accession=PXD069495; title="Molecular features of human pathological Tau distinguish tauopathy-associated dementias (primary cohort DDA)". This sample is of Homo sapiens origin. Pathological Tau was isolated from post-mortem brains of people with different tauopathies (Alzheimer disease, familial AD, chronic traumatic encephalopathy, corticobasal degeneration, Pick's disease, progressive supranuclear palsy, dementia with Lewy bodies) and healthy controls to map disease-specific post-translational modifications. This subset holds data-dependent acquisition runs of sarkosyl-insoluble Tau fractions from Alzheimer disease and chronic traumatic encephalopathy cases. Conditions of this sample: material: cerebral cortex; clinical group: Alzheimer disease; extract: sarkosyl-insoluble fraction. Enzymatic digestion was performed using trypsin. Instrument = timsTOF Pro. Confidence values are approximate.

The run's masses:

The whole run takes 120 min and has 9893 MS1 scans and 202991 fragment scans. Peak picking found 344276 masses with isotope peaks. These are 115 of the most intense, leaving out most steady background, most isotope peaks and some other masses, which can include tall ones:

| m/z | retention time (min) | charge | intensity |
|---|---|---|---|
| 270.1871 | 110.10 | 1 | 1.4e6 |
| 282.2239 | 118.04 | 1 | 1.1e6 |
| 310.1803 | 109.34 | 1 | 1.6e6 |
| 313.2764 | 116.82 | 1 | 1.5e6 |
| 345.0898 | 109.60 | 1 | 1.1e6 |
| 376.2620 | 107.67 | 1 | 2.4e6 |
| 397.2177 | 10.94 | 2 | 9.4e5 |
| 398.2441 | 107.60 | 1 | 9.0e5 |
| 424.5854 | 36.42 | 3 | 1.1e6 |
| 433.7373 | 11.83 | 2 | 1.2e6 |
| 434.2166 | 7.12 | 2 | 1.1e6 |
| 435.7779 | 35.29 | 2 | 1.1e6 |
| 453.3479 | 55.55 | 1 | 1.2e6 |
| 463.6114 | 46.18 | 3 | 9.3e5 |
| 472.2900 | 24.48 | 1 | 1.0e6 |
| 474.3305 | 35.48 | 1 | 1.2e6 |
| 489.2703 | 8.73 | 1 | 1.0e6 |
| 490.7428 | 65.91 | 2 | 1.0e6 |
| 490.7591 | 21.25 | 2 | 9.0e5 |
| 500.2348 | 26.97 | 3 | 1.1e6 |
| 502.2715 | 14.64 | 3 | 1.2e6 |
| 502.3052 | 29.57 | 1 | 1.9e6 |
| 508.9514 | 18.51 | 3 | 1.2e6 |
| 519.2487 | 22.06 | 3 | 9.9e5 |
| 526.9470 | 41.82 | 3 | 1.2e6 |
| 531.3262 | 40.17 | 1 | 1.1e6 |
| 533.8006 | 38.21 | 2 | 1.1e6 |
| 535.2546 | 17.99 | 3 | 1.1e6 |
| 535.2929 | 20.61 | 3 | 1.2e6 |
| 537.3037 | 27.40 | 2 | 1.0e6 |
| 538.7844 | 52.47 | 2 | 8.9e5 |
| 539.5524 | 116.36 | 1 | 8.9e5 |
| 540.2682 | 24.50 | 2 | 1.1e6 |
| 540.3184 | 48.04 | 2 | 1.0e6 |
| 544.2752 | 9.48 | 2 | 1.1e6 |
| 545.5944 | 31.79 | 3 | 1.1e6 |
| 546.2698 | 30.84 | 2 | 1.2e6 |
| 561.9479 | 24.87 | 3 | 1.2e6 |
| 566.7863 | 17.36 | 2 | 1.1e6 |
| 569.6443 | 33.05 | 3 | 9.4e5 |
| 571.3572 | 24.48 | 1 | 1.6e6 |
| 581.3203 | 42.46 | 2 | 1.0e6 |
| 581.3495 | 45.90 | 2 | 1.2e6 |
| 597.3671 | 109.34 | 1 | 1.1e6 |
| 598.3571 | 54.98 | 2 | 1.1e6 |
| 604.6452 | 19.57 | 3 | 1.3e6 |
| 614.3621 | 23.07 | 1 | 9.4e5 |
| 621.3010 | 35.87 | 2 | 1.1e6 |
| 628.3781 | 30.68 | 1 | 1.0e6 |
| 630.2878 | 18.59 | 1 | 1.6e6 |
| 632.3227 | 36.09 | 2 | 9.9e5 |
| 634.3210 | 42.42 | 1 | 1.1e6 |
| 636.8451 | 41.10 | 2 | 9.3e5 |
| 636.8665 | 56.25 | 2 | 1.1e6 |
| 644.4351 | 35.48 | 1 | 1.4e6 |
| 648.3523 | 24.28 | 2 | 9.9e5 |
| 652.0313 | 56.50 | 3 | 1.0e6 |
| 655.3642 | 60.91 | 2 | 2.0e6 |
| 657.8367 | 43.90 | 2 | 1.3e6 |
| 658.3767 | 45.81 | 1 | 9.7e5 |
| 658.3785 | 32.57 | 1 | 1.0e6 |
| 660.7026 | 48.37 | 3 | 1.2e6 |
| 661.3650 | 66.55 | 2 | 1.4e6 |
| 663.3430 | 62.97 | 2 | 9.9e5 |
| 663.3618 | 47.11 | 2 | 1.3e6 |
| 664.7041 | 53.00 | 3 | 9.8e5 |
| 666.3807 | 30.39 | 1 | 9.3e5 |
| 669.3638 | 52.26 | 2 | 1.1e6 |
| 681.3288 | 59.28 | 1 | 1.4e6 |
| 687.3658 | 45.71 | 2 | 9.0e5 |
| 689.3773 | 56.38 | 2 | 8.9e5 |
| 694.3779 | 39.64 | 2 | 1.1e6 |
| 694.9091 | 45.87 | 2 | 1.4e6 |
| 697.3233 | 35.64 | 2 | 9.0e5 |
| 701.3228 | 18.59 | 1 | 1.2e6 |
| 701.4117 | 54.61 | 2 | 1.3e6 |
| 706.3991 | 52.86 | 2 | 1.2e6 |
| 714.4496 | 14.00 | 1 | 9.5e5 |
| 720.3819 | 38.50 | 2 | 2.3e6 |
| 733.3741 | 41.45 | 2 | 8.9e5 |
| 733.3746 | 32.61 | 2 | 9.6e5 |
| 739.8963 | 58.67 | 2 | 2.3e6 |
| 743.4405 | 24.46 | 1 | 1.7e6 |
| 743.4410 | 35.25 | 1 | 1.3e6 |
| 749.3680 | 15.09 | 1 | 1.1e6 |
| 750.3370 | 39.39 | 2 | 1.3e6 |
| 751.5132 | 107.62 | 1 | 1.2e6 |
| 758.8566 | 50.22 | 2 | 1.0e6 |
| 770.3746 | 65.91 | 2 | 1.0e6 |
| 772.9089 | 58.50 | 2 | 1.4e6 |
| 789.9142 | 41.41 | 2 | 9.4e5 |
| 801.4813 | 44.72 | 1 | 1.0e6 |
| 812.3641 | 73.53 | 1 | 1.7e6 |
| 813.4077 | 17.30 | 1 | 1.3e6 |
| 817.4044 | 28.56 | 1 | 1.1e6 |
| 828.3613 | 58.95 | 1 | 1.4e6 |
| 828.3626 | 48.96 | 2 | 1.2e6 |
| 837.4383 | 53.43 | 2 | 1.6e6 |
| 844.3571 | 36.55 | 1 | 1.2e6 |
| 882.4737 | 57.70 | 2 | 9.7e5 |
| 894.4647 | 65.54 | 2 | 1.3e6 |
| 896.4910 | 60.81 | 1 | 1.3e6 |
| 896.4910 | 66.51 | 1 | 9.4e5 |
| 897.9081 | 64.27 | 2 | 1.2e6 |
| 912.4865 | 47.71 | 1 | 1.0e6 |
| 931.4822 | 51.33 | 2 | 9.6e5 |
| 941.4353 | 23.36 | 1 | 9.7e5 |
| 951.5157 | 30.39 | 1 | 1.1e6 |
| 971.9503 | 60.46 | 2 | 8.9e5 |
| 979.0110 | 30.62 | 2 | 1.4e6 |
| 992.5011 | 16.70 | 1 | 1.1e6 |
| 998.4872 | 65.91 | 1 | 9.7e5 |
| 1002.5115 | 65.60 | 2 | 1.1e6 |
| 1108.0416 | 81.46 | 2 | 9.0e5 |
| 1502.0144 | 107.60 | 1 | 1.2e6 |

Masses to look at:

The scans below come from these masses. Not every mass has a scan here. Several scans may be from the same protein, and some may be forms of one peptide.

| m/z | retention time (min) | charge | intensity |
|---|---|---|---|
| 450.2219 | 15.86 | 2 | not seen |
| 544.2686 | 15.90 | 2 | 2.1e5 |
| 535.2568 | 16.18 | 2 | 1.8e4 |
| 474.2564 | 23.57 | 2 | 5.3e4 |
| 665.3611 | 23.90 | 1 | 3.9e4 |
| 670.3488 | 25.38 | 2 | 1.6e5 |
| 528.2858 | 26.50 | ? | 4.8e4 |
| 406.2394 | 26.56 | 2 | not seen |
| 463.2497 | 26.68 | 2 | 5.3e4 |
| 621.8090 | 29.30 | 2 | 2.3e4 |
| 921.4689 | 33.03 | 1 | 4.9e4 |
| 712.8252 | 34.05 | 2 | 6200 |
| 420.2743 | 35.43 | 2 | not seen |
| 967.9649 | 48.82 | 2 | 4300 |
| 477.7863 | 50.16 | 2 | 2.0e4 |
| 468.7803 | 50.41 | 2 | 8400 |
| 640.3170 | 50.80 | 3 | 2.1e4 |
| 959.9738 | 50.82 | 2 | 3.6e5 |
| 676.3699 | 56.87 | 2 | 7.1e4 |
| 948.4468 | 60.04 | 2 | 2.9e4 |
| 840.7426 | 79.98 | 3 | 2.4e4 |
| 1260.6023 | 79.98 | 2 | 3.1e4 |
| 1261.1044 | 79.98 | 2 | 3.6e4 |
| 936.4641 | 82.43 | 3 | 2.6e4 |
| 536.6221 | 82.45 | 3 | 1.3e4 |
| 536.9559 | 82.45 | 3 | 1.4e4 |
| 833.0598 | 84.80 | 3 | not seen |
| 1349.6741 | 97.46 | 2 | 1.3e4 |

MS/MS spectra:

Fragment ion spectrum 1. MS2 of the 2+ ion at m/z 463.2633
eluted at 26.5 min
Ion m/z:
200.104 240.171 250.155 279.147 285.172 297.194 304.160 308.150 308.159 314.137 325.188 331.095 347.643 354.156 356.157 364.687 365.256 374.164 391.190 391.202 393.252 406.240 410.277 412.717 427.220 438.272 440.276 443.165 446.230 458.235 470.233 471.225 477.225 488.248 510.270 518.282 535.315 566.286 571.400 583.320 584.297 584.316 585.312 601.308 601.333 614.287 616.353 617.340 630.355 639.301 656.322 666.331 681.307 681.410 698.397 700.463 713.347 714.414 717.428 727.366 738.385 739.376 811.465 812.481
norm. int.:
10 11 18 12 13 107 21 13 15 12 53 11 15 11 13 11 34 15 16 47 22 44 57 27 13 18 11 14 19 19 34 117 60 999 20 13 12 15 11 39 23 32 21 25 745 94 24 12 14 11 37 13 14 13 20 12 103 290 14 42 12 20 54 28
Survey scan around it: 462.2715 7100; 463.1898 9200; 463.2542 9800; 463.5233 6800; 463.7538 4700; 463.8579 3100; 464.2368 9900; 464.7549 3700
Peak annotations:
  304.16 y2
  391.19 y3
  488.25 y4
  601.33 y5
  714.41 y6
  811.47 y7
  406.24 y7 2+
  325.19 b4
  438.27 b5
  535.32 b6
  374.16 y3-NH3
  470.23 y4-H2O
  471.23 y4-NH3
  583.32 y5-H2O
  584.30 y5-NH3
  297.19 a4
  410.28 a5
  314.14 internal-PSE
  427.22 internal-LPSE
Peptide: GGPILPSER
Probability: 0.99
Alternative assignments: -

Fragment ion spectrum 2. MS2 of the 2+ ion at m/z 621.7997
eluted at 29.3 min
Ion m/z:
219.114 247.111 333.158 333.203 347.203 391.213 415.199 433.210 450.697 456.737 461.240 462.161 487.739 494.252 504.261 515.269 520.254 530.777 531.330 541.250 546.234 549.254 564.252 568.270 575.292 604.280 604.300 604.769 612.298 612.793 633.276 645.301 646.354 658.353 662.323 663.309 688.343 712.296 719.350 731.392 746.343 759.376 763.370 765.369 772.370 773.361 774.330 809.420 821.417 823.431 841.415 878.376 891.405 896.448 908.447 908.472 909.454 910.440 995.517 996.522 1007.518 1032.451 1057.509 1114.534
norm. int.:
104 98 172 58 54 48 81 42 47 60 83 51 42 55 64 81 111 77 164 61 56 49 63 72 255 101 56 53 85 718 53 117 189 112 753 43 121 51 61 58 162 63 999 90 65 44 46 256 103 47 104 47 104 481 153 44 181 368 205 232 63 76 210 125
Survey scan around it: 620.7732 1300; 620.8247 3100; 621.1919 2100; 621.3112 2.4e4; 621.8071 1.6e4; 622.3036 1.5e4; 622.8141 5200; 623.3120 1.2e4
Peak annotations:
  347.20 y3
  575.29 y5
  662.32 y6
  763.37 y7
  910.44 y8
  1057.51 y9
  1114.53 y10
  333.16 b3
  645.30 y6-NH3
  746.34 y7-NH3
  520.25 y9-H2O 2+
  549.25 y10-NH3 2+
  564.25 b5-NH3
  878.38 b8-H2O
  612.79 precursor-H2O 2+
Peptide: QGFFTSNNATR
Probability: 0.99
Alternative assignments: -

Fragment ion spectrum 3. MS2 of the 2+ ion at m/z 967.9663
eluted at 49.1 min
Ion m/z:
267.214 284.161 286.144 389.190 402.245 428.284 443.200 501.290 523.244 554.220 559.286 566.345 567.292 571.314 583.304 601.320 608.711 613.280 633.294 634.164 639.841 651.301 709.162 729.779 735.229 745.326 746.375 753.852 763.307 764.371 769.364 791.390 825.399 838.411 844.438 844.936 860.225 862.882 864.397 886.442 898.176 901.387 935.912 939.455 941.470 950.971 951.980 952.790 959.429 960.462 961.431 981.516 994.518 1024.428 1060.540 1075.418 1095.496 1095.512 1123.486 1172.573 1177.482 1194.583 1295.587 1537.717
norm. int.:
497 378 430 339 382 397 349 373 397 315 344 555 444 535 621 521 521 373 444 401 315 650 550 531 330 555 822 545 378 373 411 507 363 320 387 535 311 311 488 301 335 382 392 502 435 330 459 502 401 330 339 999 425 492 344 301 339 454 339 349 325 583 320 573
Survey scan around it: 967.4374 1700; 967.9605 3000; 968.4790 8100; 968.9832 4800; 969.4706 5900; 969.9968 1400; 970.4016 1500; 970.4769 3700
Peak annotations: none made
Peptide: unassigned

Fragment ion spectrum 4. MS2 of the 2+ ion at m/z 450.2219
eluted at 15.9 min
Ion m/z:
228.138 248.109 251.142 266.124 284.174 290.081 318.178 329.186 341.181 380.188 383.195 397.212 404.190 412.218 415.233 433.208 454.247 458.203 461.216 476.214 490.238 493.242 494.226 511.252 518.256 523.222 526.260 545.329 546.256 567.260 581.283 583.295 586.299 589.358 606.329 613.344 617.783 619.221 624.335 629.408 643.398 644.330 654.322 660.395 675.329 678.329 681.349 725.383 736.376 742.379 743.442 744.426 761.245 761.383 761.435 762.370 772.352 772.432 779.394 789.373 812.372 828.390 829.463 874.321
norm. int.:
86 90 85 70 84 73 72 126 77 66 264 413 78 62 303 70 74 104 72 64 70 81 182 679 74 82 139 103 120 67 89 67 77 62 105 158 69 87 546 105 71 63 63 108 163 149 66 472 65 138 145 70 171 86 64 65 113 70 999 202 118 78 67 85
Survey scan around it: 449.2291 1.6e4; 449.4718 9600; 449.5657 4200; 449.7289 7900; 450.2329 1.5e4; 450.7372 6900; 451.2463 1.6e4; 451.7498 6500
Peak annotations:
  397.21 y3
  511.25 y4
  624.34 y5
  725.38 y6
  380.19 y3-NH3
  493.24 y4-H2O
  494.23 y4-NH3
  606.33 y5-H2O
  248.11 a2
Peptide: C[+71.0371]TINYSK
Probability: 0.98
Alternative assignments: -

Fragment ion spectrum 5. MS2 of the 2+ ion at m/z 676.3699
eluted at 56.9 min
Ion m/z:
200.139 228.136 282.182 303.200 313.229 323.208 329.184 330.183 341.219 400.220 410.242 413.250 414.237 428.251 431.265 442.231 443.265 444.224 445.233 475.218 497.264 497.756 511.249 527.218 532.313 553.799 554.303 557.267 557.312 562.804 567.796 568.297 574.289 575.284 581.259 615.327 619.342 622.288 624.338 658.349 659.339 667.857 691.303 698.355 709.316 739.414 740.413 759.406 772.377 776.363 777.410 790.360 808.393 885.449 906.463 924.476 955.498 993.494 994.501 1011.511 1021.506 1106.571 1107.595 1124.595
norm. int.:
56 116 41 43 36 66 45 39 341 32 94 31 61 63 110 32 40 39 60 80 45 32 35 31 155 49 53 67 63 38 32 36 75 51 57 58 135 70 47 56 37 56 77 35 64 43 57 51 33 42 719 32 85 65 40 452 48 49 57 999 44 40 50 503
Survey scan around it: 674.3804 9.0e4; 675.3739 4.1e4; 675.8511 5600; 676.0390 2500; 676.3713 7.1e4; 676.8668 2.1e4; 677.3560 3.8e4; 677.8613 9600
Peak annotations:
  303.20 y3
  431.27 y4
  532.31 y5
  619.34 y6
  777.41 y8
  924.48 y9
  1011.51 y10
  1124.60 y11
  562.80 y11 2+
  228.14 b2
  341.22 b3
  428.25 b4
  413.25 y4-H2O
  414.24 y4-NH3
  759.41 y8-H2O
  906.46 y9-H2O
  993.49 y10-H2O
  994.50 y10-NH3
  1106.57 y11-H2O
  553.80 y11-H2O 2+
  323.21 b3-H2O
  410.24 b4-H2O
  557.31 b5-H2O
  658.35 b6-H2O
  659.34 b6-NH3
  200.14 a2
  313.23 a3
  667.86 precursor-NH3 2+
  329.18 internal-TQV
  554.30 y11-H2O 2+ iso1
Peptide: NLLSFTGSTQVGK
Probability: 0.99
Alternative assignments: -

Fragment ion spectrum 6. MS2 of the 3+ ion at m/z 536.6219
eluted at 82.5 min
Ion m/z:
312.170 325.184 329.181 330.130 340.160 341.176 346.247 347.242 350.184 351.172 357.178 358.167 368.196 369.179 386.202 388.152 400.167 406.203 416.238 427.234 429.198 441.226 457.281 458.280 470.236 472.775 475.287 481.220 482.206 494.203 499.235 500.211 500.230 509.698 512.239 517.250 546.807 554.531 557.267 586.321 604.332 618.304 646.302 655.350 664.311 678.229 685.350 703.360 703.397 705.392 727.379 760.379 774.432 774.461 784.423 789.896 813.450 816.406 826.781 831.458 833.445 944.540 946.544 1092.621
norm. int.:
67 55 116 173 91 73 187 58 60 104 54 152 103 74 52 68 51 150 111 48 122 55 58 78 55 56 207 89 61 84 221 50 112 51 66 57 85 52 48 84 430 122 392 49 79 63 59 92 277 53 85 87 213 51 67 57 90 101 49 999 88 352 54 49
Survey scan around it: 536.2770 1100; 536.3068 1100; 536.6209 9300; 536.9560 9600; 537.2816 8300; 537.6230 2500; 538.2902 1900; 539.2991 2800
Peak annotations:
  346.25 y3
  475.29 y4
  604.33 y5
  703.40 y6
  774.43 y7
  831.46 y8
  416.24 y8 2+
  944.54 y9
  472.78 y9 2+
  655.35 y12 2+
  386.20 b4
  517.25 b5
  664.31 b6
  457.28 y4-H2O
  586.32 y5-H2O
  813.45 y8-H2O
  368.20 b4-H2O
  369.18 b4-NH3
  499.24 b5-H2O
  500.21 b5-NH3
  646.30 b6-H2O
  760.38 b7-NH3
  816.41 b8-H2O
  329.18 internal-EAK
  330.13 internal-EEA
  357.18 internal-GAVE
  429.20 internal-AVEE
Peptide: QAVSMFLGAVEEAKK
Probability: 0.99
Alternative assignments: -

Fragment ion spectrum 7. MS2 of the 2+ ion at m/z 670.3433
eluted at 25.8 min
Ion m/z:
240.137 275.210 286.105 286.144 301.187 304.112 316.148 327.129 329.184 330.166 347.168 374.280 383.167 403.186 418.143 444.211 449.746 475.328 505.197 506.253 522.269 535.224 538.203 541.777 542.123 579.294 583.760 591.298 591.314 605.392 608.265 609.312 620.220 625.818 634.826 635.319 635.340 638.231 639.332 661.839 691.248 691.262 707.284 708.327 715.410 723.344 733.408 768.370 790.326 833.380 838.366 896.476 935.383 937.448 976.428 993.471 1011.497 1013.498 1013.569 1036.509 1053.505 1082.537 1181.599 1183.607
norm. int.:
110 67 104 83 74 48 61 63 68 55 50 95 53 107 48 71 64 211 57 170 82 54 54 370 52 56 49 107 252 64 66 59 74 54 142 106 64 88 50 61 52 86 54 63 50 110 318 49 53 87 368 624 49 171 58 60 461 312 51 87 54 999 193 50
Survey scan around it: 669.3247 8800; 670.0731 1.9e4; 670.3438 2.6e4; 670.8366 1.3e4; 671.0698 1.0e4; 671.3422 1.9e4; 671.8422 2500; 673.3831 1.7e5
Peak annotations:
  275.21 y2
  374.28 y3
  475.33 y4
  733.41 y6
  896.48 y7
  1011.50 y8
  506.25 y8 2+
  1082.54 y9
  541.78 y9 2+
  1181.60 y10
  591.31 y10 2+
  634.83 y11 2+
  329.18 b4
  444.21 b5
  715.41 y6-H2O
  625.82 y11-H2O 2+
  240.14 b3-H2O
  301.19 a4
  661.84 precursor-NH3 2+
  286.14 internal-VAD
  330.17 internal-ETV
Peptide: ASVADYEETVKK
Probability: 0.99
Alternative assignments: -

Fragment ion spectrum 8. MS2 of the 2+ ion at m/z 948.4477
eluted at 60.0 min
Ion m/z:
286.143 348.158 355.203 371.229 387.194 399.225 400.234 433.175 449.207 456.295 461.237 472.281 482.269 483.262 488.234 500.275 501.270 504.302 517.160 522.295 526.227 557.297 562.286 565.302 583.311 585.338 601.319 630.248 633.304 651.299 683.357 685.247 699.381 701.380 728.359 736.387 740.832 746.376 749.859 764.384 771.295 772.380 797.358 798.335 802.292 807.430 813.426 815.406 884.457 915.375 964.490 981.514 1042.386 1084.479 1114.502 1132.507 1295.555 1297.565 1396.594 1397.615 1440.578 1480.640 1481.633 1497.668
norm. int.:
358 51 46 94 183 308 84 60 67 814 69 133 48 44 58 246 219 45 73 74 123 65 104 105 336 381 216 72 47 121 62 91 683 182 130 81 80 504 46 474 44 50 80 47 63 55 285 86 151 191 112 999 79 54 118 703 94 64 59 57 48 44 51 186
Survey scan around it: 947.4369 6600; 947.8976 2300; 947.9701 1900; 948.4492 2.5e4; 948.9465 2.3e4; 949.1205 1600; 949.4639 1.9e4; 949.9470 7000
Peak annotations:
  456.30 y4
  585.34 y5
  699.38 y6
  813.43 y7
  884.46 y8
  981.51 y9
  1132.51 y10
  1295.56 y11
  1497.67 y13
  286.14 b3
  399.23 b4
  500.28 b5
  601.32 b6
  764.38 b7
  915.38 b8
  1440.58 b13
  964.49 y9-NH3
  1114.50 y10-H2O
  1480.64 y13-NH3
  740.83 y13-NH3 2+
  797.36 y14-NH3 2+
  482.27 b5-H2O
  583.31 b6-H2O
  746.38 b7-H2O
  371.23 a4
  472.28 a5
  736.39 a7
  517.16 internal-TTYC[+47.9847]
  526.23 internal-PANNE
  1481.63 y13-NH3 iso1
Peptide: GEVITTYC[+47.9847]PANNEPIAR
Probability: 0.90
Alternative assignments: -

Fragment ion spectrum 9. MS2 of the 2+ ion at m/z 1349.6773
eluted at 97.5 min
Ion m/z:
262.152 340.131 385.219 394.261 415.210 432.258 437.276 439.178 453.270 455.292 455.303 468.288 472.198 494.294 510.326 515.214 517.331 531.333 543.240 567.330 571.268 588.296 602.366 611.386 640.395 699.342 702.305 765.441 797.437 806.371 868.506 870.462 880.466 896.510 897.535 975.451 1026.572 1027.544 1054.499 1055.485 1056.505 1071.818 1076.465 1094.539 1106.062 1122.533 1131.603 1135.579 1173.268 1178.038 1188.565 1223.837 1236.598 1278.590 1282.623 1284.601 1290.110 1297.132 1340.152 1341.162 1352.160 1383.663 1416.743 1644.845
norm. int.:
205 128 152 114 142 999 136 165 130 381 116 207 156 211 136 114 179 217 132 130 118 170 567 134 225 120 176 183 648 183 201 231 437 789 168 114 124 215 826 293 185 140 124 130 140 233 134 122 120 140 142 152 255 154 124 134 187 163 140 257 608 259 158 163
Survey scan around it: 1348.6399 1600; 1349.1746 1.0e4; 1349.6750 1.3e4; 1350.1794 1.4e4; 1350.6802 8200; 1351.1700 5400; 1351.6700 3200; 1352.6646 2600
Peak annotations:
  262.15 y2
  432.26 y4
  531.33 y5
  602.37 y6
  765.44 y7
  880.47 y8
  1054.50 y9
  1282.62 y11
  455.29 b4
  611.39 b6
  797.44 b8
  896.51 b9
  1178.04 y21-NH3 2+
  437.28 b4-H2O
  494.29 b5-H2O
  1135.58 b11-H2O
  1340.15 precursor-H2O 2+
Peptide: ILVEGVGEVQEYVDIC[+71.0371]DYAVGLSR isolated at M+1
Probability: 0.55
Alternative assignments: ILVEGVGEVQ[+0.9840]EYVDIC[+71.0371]DYAVGLSR, probability 0.30; other, probability 0.15
The extra dalton could be deamidation or an isotope peak.

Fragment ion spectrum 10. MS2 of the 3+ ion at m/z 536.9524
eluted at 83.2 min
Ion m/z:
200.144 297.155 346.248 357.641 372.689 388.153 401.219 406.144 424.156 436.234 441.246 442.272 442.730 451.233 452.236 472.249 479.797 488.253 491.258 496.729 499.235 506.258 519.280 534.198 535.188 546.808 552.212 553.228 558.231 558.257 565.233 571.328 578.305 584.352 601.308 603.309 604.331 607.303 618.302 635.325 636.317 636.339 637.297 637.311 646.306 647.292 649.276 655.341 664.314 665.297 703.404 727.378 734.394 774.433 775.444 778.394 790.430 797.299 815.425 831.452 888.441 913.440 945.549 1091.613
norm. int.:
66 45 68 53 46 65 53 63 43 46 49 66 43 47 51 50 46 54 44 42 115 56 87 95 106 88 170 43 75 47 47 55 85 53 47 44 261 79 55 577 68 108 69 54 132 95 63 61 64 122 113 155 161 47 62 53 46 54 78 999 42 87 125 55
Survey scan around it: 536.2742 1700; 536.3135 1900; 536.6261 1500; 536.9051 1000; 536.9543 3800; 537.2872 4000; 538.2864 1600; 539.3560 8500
Peak annotations:
  346.25 y3
  604.33 y5
  703.40 y6
  774.43 y7
  831.45 y8
  1091.61 y10
  655.34 y12 2+
  664.31 b6
  603.31 y11-NH3 2+
  499.24 b5-H2O
  646.31 b6-H2O
  647.29 b6-NH3
  888.44 b9-NH3
  636.32 a6
Peptide: QAVSMFLGAVEEAKK isolated at M+1
Probability: 0.85
Alternative assignments: other, probability 0.15

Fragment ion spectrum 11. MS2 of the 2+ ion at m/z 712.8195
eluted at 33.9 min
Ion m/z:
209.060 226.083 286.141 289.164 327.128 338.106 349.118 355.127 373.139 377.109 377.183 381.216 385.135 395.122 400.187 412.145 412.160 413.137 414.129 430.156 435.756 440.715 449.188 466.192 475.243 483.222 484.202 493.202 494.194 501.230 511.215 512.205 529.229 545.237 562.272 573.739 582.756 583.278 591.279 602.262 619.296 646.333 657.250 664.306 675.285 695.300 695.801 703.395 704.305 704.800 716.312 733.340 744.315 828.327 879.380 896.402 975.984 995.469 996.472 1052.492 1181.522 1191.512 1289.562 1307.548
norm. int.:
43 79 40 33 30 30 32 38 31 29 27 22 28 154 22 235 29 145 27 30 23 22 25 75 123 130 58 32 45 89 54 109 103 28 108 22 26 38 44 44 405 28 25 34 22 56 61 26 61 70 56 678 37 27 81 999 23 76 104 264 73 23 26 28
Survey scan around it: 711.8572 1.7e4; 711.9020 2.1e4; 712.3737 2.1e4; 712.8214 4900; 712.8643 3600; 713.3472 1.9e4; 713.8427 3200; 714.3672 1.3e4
Peak annotations:
  289.16 y3
  475.24 y4
  562.27 y5
  619.30 y6
  733.34 y7
  896.40 y8
  995.47 y9
  1052.49 y10
  1181.52 y11
  591.28 y11 2+
  373.14 b3
  430.16 b4
  529.23 b5
  545.24 y5-NH3
  602.26 y6-NH3
  716.31 y7-NH3
  879.38 y8-NH3
  582.76 y11-NH3 2+
  226.08 b2-H2O
  355.13 b3-H2O
  412.15 b4-H2O
  413.14 b4-NH3
  511.22 b5-H2O
  512.21 b5-NH3
  501.23 a5
  704.31 precursor-NH3 2+
  286.14 internal-EGV
  377.18 internal-VYN
  704.80 precursor-NH3 2+ iso1
Peptide: ENEGVYNGSWGGR
Probability: 0.99
Alternative assignments: -

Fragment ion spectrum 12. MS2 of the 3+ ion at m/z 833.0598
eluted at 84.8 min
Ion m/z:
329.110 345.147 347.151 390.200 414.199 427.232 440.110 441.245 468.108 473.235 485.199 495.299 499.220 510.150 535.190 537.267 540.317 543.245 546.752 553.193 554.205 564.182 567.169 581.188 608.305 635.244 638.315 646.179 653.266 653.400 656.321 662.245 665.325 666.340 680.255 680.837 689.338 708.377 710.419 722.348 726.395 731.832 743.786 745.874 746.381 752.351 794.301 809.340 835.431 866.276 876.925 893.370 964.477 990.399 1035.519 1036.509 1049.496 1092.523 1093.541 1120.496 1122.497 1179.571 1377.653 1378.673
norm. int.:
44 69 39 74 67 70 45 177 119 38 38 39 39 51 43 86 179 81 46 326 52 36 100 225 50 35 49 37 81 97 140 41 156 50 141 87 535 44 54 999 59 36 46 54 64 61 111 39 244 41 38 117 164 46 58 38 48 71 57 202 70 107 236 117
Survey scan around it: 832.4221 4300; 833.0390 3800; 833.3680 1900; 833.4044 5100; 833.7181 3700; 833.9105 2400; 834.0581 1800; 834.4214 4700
Peak annotations:
  390.20 y4
  537.27 y5
  608.31 y6
  665.33 y7
  722.35 y8
  835.43 y9
  964.48 y10
  1035.52 y11
  1092.52 y12
  1179.57 y13
  1377.65 y15
  689.34 y15 2+
  745.87 y16 2+
  468.11 b5
  581.19 b6
  680.26 b7
  794.30 b8
  893.37 b9
  1120.50 b11
  662.25 b7-H2O
  440.11 a5
  553.19 a6
  414.20 internal-PTSGA
  427.23 internal-VNVN
  441.25 internal-NVNI
  543.25 internal-PTSGAE
  746.38 y16 2+ iso1
Peptide: GSDC[+47.9847]GIVNVNIPTSGAEIGGAFGGEK
Probability: 0.85
Alternative assignments: other, probability 0.15

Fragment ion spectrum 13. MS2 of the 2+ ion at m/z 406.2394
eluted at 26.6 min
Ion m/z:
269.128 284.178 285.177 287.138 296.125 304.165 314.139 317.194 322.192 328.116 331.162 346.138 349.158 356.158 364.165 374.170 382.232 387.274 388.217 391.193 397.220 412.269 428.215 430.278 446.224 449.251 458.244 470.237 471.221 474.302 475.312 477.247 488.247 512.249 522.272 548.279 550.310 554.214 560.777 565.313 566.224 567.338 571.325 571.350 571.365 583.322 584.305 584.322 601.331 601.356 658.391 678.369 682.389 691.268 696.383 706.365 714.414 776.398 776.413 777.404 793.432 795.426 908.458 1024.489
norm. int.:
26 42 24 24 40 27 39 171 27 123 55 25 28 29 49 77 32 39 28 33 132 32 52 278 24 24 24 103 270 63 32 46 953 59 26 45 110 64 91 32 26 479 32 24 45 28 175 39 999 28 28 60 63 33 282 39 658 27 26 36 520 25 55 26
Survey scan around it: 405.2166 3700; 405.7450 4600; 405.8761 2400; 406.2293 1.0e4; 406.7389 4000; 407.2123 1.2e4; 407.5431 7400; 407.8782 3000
Against scan 1, the neutral mass is about 114.05 Da lighter. Recurring here: scan 1's y2, y3, y4, y5 and y6.
Peak annotations:
  304.17 y2
  391.19 y3
  488.25 y4
  601.33 y5
  714.41 y6
  287.14 y2-NH3
  374.17 y3-NH3
  470.24 y4-H2O
  471.22 y4-NH3
  583.32 y5-H2O
  584.31 y5-NH3
Peptide: PILPSER
Probability: 0.99
Alternative assignments: -

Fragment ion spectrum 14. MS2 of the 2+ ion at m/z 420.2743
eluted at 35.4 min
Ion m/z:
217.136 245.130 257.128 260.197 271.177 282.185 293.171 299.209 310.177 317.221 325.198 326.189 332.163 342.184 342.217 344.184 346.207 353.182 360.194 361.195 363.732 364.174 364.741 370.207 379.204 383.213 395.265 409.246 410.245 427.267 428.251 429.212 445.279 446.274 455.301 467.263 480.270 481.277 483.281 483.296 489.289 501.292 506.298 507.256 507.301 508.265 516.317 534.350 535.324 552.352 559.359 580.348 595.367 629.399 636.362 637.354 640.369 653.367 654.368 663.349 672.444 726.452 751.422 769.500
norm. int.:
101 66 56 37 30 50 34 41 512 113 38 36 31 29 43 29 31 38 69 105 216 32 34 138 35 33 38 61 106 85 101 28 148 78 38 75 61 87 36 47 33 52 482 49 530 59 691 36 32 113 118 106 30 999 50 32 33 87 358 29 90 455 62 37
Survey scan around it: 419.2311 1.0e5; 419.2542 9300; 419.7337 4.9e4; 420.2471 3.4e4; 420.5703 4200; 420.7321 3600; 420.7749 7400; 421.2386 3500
Peak annotations:
  260.20 y2
  317.22 y3
  445.28 y4
  516.32 y5
  629.40 y6
  726.45 y7
  363.73 y7 2+
  395.27 b4
  580.35 b6
  299.21 y3-H2O
  427.27 y4-H2O
  428.25 y4-NH3
  506.30 b5-NH3
  552.35 a6
  257.13 internal-AQG
  282.19 internal-PLA
  370.21 internal-LAQG
  410.25 internal-PLAQ
  467.26 internal-PLAQG
Peptide: LPLAQGIK
Probability: 0.99
Alternative assignments: -

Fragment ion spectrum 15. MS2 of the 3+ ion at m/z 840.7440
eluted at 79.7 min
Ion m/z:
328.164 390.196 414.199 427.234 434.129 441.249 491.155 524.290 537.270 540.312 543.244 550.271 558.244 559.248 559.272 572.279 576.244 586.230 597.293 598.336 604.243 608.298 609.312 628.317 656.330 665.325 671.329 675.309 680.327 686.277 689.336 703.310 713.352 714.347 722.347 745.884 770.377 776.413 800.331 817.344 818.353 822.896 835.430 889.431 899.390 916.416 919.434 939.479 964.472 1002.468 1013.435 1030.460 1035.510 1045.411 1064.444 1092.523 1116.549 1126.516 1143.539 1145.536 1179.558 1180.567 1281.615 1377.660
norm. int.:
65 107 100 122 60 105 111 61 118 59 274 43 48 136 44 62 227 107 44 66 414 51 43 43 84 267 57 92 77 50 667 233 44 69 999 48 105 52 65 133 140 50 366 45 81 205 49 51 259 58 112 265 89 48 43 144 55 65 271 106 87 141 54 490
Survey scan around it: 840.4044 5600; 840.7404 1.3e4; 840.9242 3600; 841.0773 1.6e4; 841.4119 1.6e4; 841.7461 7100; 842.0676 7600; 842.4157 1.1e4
Compared with scan 12, this peptide measures about 23.05 Da heavier. The peaks in common include scan 12's y9, y10, y11, y12, y13, y15, y15 2+ and y16 2+. Moved by the same mass: that scan's b5 to 491.16, b6 to 604.24, b7 to 703.31, b8 to 817.34, b9 to 916.42.
Peak annotations:
  390.20 y4
  537.27 y5
  608.30 y6
  665.33 y7
  722.35 y8
  835.43 y9
  964.47 y10
  1035.51 y11
  1092.52 y12
  1179.56 y13
  1377.66 y15
  689.34 y15 2+
  745.88 y16 2+
  434.13 b4
  491.16 b5
  604.24 b6
  703.31 b7
  817.34 b8
  916.42 b9
  1030.46 b10
  1143.54 b11
  680.33 y15-H2O 2+
  586.23 b6-H2O
  800.33 b8-NH3
  899.39 b9-NH3
  1013.44 b10-NH3
  1126.52 b11-NH3
  576.24 a6
  675.31 a7
  1002.47 a10
  414.20 internal-PTSGA
  543.24 internal-PTSGAE
  818.35 b8 iso1
Peptide: GSDC[+71.0371]GIVNVNIPTSGAEIGGAFGGEK
Probability: 0.99
Alternative assignments: -

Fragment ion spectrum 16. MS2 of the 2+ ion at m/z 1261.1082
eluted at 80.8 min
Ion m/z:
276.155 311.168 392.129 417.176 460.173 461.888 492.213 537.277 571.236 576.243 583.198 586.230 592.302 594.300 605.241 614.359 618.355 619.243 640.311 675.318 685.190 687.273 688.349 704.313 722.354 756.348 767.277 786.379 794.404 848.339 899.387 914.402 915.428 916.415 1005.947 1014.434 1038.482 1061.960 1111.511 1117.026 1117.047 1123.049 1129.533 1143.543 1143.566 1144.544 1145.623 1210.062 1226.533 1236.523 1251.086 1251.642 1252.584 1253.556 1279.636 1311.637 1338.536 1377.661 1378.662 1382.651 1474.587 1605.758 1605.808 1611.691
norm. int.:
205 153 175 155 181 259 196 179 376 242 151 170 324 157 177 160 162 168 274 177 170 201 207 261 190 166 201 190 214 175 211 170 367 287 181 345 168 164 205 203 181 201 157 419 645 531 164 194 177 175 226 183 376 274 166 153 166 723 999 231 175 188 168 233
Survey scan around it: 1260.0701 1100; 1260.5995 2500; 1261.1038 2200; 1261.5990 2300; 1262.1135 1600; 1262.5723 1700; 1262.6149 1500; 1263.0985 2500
Peak annotations: none made
Peptide: no confident match

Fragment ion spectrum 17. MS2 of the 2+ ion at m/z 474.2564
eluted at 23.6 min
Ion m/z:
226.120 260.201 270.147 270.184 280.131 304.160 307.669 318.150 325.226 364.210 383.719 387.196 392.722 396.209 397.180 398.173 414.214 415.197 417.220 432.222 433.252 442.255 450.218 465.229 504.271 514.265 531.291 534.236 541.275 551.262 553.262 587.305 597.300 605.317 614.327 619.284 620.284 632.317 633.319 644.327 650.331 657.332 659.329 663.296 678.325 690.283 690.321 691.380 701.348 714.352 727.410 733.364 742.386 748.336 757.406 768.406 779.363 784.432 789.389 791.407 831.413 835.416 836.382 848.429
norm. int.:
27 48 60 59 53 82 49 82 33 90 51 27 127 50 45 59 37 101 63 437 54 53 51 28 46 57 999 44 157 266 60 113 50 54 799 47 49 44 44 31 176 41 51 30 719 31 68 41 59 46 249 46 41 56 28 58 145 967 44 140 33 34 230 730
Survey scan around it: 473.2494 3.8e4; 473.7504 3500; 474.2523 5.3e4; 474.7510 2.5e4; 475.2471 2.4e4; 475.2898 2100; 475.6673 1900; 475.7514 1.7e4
Peak annotations:
  304.16 y2
  432.22 y3
  531.29 y4
  678.33 y5
  791.41 y6
  396.21 y6 2+
  848.43 y7
  270.18 b3
  417.22 b4
  414.21 y3-H2O
  415.20 y3-NH3
  514.27 y4-NH3
  614.33 y5-CH4SO
  727.41 y6-CH4SO
  364.21 y6-CH4SO 2+
  387.20 y6-H2O 2+
  784.43 y7-CH4SO
  831.41 y7-NH3
  442.26 precursor-CH4SO 2+
  318.15 internal-GLM[+15.9949]
Peptide: VGLM[+15.9949]VQER
Probability: 0.99
Alternative assignments: -

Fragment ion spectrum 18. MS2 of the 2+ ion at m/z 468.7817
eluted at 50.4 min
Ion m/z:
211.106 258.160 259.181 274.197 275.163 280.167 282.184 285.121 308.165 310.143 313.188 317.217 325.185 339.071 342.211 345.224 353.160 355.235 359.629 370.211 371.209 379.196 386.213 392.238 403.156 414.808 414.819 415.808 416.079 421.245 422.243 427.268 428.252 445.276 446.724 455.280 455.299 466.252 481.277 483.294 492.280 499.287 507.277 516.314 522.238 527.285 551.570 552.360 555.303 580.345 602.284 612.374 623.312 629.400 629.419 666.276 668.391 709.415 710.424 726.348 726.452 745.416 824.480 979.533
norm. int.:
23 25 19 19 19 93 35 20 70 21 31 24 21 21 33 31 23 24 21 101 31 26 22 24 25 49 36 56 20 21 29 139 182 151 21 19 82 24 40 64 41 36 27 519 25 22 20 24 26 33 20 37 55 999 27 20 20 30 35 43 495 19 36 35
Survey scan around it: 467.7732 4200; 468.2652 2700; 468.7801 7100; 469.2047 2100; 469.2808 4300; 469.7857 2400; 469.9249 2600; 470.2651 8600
Compared with scan 14, the neutral mass is about 97.01 Da heavier. Shared peaks include that scan's y3, y4, y5, y6 and y7. Moved by the same mass: that scan's b4 to 492.28 (b5 here).
Peak annotations:
  317.22 y3
  445.28 y4
  516.31 y5
  629.40 y6
  726.45 y7
  211.11 b2
  308.17 b3
  421.25 b4
  492.28 b5
  427.27 y4-H2O
  428.25 y4-NH3
  499.29 y5-NH3
  612.37 y6-NH3
  709.42 y7-NH3
  280.17 a3
  282.18 internal-PLA
  313.19 internal-LAQ
  370.21 internal-LAQG
  580.35 internal-PLAQGI
Peptide: D[-18.0106]LPLAQGIK
Probability: 0.90
Alternative assignments: -

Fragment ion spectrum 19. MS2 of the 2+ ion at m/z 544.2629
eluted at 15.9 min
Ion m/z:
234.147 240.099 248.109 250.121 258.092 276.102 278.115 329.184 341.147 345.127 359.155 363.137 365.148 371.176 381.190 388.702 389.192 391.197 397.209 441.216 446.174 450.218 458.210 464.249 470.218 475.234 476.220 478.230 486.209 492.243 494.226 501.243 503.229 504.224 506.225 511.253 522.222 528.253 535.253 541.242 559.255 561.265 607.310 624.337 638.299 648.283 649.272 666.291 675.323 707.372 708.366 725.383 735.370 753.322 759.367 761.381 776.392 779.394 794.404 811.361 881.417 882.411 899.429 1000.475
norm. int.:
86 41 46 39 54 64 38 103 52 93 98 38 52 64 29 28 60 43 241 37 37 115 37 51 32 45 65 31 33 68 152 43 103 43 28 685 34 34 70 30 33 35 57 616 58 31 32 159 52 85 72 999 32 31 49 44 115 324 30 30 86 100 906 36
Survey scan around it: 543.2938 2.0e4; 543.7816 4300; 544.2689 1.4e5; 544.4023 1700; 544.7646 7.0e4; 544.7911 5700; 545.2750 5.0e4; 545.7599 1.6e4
Against scan 4, the neutral mass is about 188.08 Da heavier. Shared peaks include that scan's y3, y4, y5 and y6.
Peak annotations:
  234.15 y2
  397.21 y3
  511.25 y4
  624.34 y5
  725.38 y6
  899.43 y7
  450.22 y7 2+
  1000.48 y8
  363.14 b3
  494.23 y4-NH3
  607.31 y5-NH3
  707.37 y6-H2O
  881.42 y7-H2O
  882.41 y7-NH3
  441.22 y7-H2O 2+
  345.13 b3-H2O
  446.17 b4-H2O
  559.26 b5-H2O
  535.25 precursor-H2O 2+
  248.11 internal-TC[+71.0371]-CO
  250.12 internal-NY-CO
  258.09 internal-TC[+71.0371]-H2O
  276.10 internal-TC[+71.0371]
  278.12 internal-NY
  329.18 internal-TIN
  365.15 internal-NYS
  391.20 internal-INY
  478.23 internal-INYS
  492.24 internal-TINY
  503.23 internal-C[+71.0371]TIN
Peptide: STC[+71.0371]TINYSK
Probability: 0.99
Alternative assignments: -

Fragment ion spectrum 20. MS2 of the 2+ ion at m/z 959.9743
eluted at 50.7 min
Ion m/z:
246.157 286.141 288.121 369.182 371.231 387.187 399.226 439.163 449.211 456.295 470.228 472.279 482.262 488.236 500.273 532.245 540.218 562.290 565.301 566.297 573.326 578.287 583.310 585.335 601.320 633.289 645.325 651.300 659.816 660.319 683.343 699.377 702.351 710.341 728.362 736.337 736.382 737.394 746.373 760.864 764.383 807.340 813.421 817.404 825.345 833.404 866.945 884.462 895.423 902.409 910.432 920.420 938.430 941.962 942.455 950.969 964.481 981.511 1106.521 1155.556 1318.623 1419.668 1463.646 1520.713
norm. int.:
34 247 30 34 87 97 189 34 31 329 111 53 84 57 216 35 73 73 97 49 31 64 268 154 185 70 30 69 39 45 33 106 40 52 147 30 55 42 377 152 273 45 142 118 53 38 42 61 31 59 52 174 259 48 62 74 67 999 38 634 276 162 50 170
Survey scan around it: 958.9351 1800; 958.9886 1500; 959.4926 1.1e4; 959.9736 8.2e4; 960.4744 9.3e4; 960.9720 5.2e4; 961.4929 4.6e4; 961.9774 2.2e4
Relative to scan 8, the neutral mass is about 23.05 Da heavier. The peaks in common include that scan's b6, b7, y4, y5, y6, y7, y8 and y9. Moved by the same mass: scan 8's b8 to 938.43, b13 to 1463.65, y10 to 1155.56, y11 to 1318.62, y13 to 1520.71.
Peak annotations:
  246.16 y2
  456.30 y4
  585.34 y5
  699.38 y6
  813.42 y7
  884.46 y8
  981.51 y9
  1155.56 y10
  578.29 y10 2+
  1318.62 y11
  659.82 y11 2+
  1419.67 y12
  710.34 y12 2+
  1520.71 y13
  760.86 y13 2+
  817.40 y14 2+
  866.95 y15 2+
  286.14 b3
  399.23 b4
  500.27 b5
  601.32 b6
  764.38 b7
  938.43 b8
  1106.52 b10
  1463.65 b13
  964.48 y9-NH3
  651.30 y11-NH3 2+
  482.26 b5-H2O
  583.31 b6-H2O
  746.37 b7-H2O
  920.42 b8-H2O
  371.23 a4
  472.28 a5
  573.33 a6
  910.43 a8
  950.97 precursor-H2O 2+
  439.16 internal-TYC[+71.0371]
  660.32 y11 2+ iso1
Peptide: GEVITTYC[+71.0371]PANNEPIAR
Probability: 0.99
Alternative assignments: -

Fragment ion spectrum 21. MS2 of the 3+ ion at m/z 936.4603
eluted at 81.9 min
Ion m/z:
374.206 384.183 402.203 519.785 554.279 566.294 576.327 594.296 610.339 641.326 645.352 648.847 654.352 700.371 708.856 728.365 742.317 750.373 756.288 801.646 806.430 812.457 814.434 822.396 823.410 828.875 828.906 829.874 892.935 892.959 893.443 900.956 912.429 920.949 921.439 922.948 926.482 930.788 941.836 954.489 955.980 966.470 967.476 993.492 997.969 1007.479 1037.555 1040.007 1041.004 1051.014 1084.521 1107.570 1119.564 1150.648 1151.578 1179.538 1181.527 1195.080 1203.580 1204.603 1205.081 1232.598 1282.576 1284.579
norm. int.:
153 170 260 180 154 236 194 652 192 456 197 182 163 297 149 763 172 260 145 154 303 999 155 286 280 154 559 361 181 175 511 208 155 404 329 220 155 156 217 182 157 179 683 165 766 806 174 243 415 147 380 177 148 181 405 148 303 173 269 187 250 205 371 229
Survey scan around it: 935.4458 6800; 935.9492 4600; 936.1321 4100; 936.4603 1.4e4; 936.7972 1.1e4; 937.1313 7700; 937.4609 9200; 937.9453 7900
Peak annotations:
  594.30 y6
  822.40 y8
  893.44 y9
  1007.48 y11
  1181.53 y12
  1282.58 y13
  828.88 y16 2+
  920.95 y18 2+
  997.97 y20 2+
  812.46 b7
  1037.56 b10
  1150.65 b11
  912.43 y18-NH3 2+
Peptide: VLEDNKLPGAIC[+71.0371]SLTC[+71.0371]GGADIGTAM[+15.9949]AK isolated at M+1
Probability: 0.85
Alternative assignments: other, probability 0.15

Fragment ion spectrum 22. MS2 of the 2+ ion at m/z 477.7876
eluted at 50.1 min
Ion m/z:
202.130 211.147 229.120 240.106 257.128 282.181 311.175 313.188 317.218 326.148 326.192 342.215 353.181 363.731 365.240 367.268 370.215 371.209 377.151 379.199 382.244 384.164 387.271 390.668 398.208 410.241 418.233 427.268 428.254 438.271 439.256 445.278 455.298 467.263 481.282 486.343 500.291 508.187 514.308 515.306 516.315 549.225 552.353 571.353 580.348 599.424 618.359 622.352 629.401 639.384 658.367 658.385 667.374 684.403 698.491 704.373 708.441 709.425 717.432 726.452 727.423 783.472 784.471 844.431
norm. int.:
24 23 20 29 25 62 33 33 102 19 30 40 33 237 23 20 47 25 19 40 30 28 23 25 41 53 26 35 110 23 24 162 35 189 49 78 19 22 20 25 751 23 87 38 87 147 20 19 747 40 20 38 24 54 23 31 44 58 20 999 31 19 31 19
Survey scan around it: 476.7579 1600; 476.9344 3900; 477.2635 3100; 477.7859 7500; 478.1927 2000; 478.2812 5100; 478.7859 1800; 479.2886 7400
Relative to scan 18, the neutral mass is about 18.01 Da heavier. Recurring here: that scan's y3, y4, y5, y6 and y7. Moved by the same mass: scan 18's b2 to 229.12, b4 to 439.26.
Peak annotations:
  317.22 y3
  445.28 y4
  516.32 y5
  629.40 y6
  726.45 y7
  363.73 y7 2+
  229.12 b2
  439.26 b4
  427.27 y4-H2O
  428.25 y4-NH3
  709.43 y7-NH3
  282.18 internal-PLA
  313.19 internal-LAQ
  410.24 internal-PLAQ
  467.26 internal-PLAQG
  580.35 internal-PLAQGI
Peptide: DLPLAQGIK
Probability: 0.99
Alternative assignments: -

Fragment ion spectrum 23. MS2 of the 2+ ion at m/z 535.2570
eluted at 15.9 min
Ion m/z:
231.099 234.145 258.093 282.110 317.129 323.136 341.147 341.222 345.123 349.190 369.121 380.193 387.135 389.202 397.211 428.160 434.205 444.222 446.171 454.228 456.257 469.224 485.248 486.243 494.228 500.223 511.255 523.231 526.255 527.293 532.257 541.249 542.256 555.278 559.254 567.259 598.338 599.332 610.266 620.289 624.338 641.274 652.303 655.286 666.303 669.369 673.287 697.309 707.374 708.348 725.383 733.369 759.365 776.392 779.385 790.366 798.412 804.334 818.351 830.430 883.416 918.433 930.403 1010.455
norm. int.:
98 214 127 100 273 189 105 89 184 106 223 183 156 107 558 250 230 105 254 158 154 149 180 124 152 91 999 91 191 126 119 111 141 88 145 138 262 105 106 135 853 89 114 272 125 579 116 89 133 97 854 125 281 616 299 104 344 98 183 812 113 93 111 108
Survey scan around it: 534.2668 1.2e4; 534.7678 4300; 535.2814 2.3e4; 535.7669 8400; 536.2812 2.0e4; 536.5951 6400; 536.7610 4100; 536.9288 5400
Peak annotations:
  234.15 y2
  397.21 y3
  511.26 y4
  624.34 y5
  725.38 y6
  345.12 b3
  446.17 b4
  559.25 b5
  494.23 y4-NH3
  707.37 y6-H2O
  708.35 y6-NH3
  428.16 b4-H2O
  541.25 b5-H2O
  655.29 b6-H2O
  818.35 b7-H2O
  317.13 a3
  526.26 precursor-H2O 2+
  258.09 internal-T[-18.0106]C[+71.0371]
Peptide: ST[-18.0106]C[+71.0371]TINYSK
Probability: 0.45
Alternative assignments: S[-18.0106]TC[+71.0371]TINYSK, probability 0.30; STC[+71.0371]T[-18.0106]INYSK, probability 0.15
Same sequence; the site is what is uncertain.

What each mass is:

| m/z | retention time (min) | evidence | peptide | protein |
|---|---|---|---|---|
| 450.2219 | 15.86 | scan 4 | C[+71.0371]TINYSK | ALDH7A1 |
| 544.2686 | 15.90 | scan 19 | STC[+71.0371]TINYSK | ALDH7A1 |
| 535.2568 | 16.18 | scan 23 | ST[-18.0106]C[+71.0371]TINYSK (site uncertain) | ALDH7A1 |
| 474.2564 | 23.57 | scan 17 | VGLM[+15.9949]VQER | ALDH7A1 |
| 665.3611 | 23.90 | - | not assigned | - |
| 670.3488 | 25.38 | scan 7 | ASVADYEETVKK | ALDH7A1 |
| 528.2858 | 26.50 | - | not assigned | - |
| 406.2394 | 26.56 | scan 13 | PILPSER | ALDH7A1 |
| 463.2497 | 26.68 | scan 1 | GGPILPSER | ALDH7A1 |
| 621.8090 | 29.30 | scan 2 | QGFFTSNNATR | PSMD3 |
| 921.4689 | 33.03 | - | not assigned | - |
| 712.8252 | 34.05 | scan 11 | ENEGVYNGSWGGR | ALDH7A1 |
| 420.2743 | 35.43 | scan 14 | LPLAQGIK | ALDH7A1 |
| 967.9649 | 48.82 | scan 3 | not assigned | - |
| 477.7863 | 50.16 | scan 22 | DLPLAQGIK | ALDH7A1 |
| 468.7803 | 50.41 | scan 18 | D[-18.0106]LPLAQGIK | ALDH7A1 |
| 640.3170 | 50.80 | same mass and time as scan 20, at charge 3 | GEVITTYC[+71.0371]PANNEPIAR | ALDH7A1 |
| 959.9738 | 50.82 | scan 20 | GEVITTYC[+71.0371]PANNEPIAR | ALDH7A1 |
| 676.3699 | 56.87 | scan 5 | NLLSFTGSTQVGK | ALDH7A1 |
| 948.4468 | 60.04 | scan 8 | GEVITTYC[+47.9847]PANNEPIAR | ALDH7A1 |
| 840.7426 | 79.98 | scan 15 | GSDC[+71.0371]GIVNVNIPTSGAEIGGAFGGEK | ALDH7A1 |
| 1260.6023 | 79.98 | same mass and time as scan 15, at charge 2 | GSDC[+71.0371]GIVNVNIPTSGAEIGGAFGGEK | ALDH7A1 |
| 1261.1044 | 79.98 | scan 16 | not assigned | - |
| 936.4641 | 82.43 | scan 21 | VLEDNKLPGAIC[+71.0371]SLTC[+71.0371]GGADIGTAM[+15.9949]AK isolated at M+1 | ALDH7A1 |
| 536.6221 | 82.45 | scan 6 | QAVSMFLGAVEEAKK | ALDH7A1 |
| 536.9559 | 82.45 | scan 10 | QAVSMFLGAVEEAKK isolated at M+1 | ALDH7A1 |
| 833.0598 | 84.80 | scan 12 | GSDC[+47.9847]GIVNVNIPTSGAEIGGAFGGEK | ALDH7A1 |
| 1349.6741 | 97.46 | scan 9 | ILVEGVGEVQEYVDIC[+71.0371]DYAVGLSR isolated at M+1 (uncertain) | ALDH7A1 |

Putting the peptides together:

- Scans 1, 4, 5, 6, 7, 8, 9, 10, 11, 12, 13, 14, 15, 17, 18, 19, 20, 21, 22 and 23: 15 peptides of Alpha-aminoadipic semialdehyde dehydrogenase (ALDH7A1, P49419). These scans cover residues 50-79, 83-94, 139-162, 165-173, 237-263, 268-280, 282-289, 376-390, 475-500 and 520-537 of its 539 residues.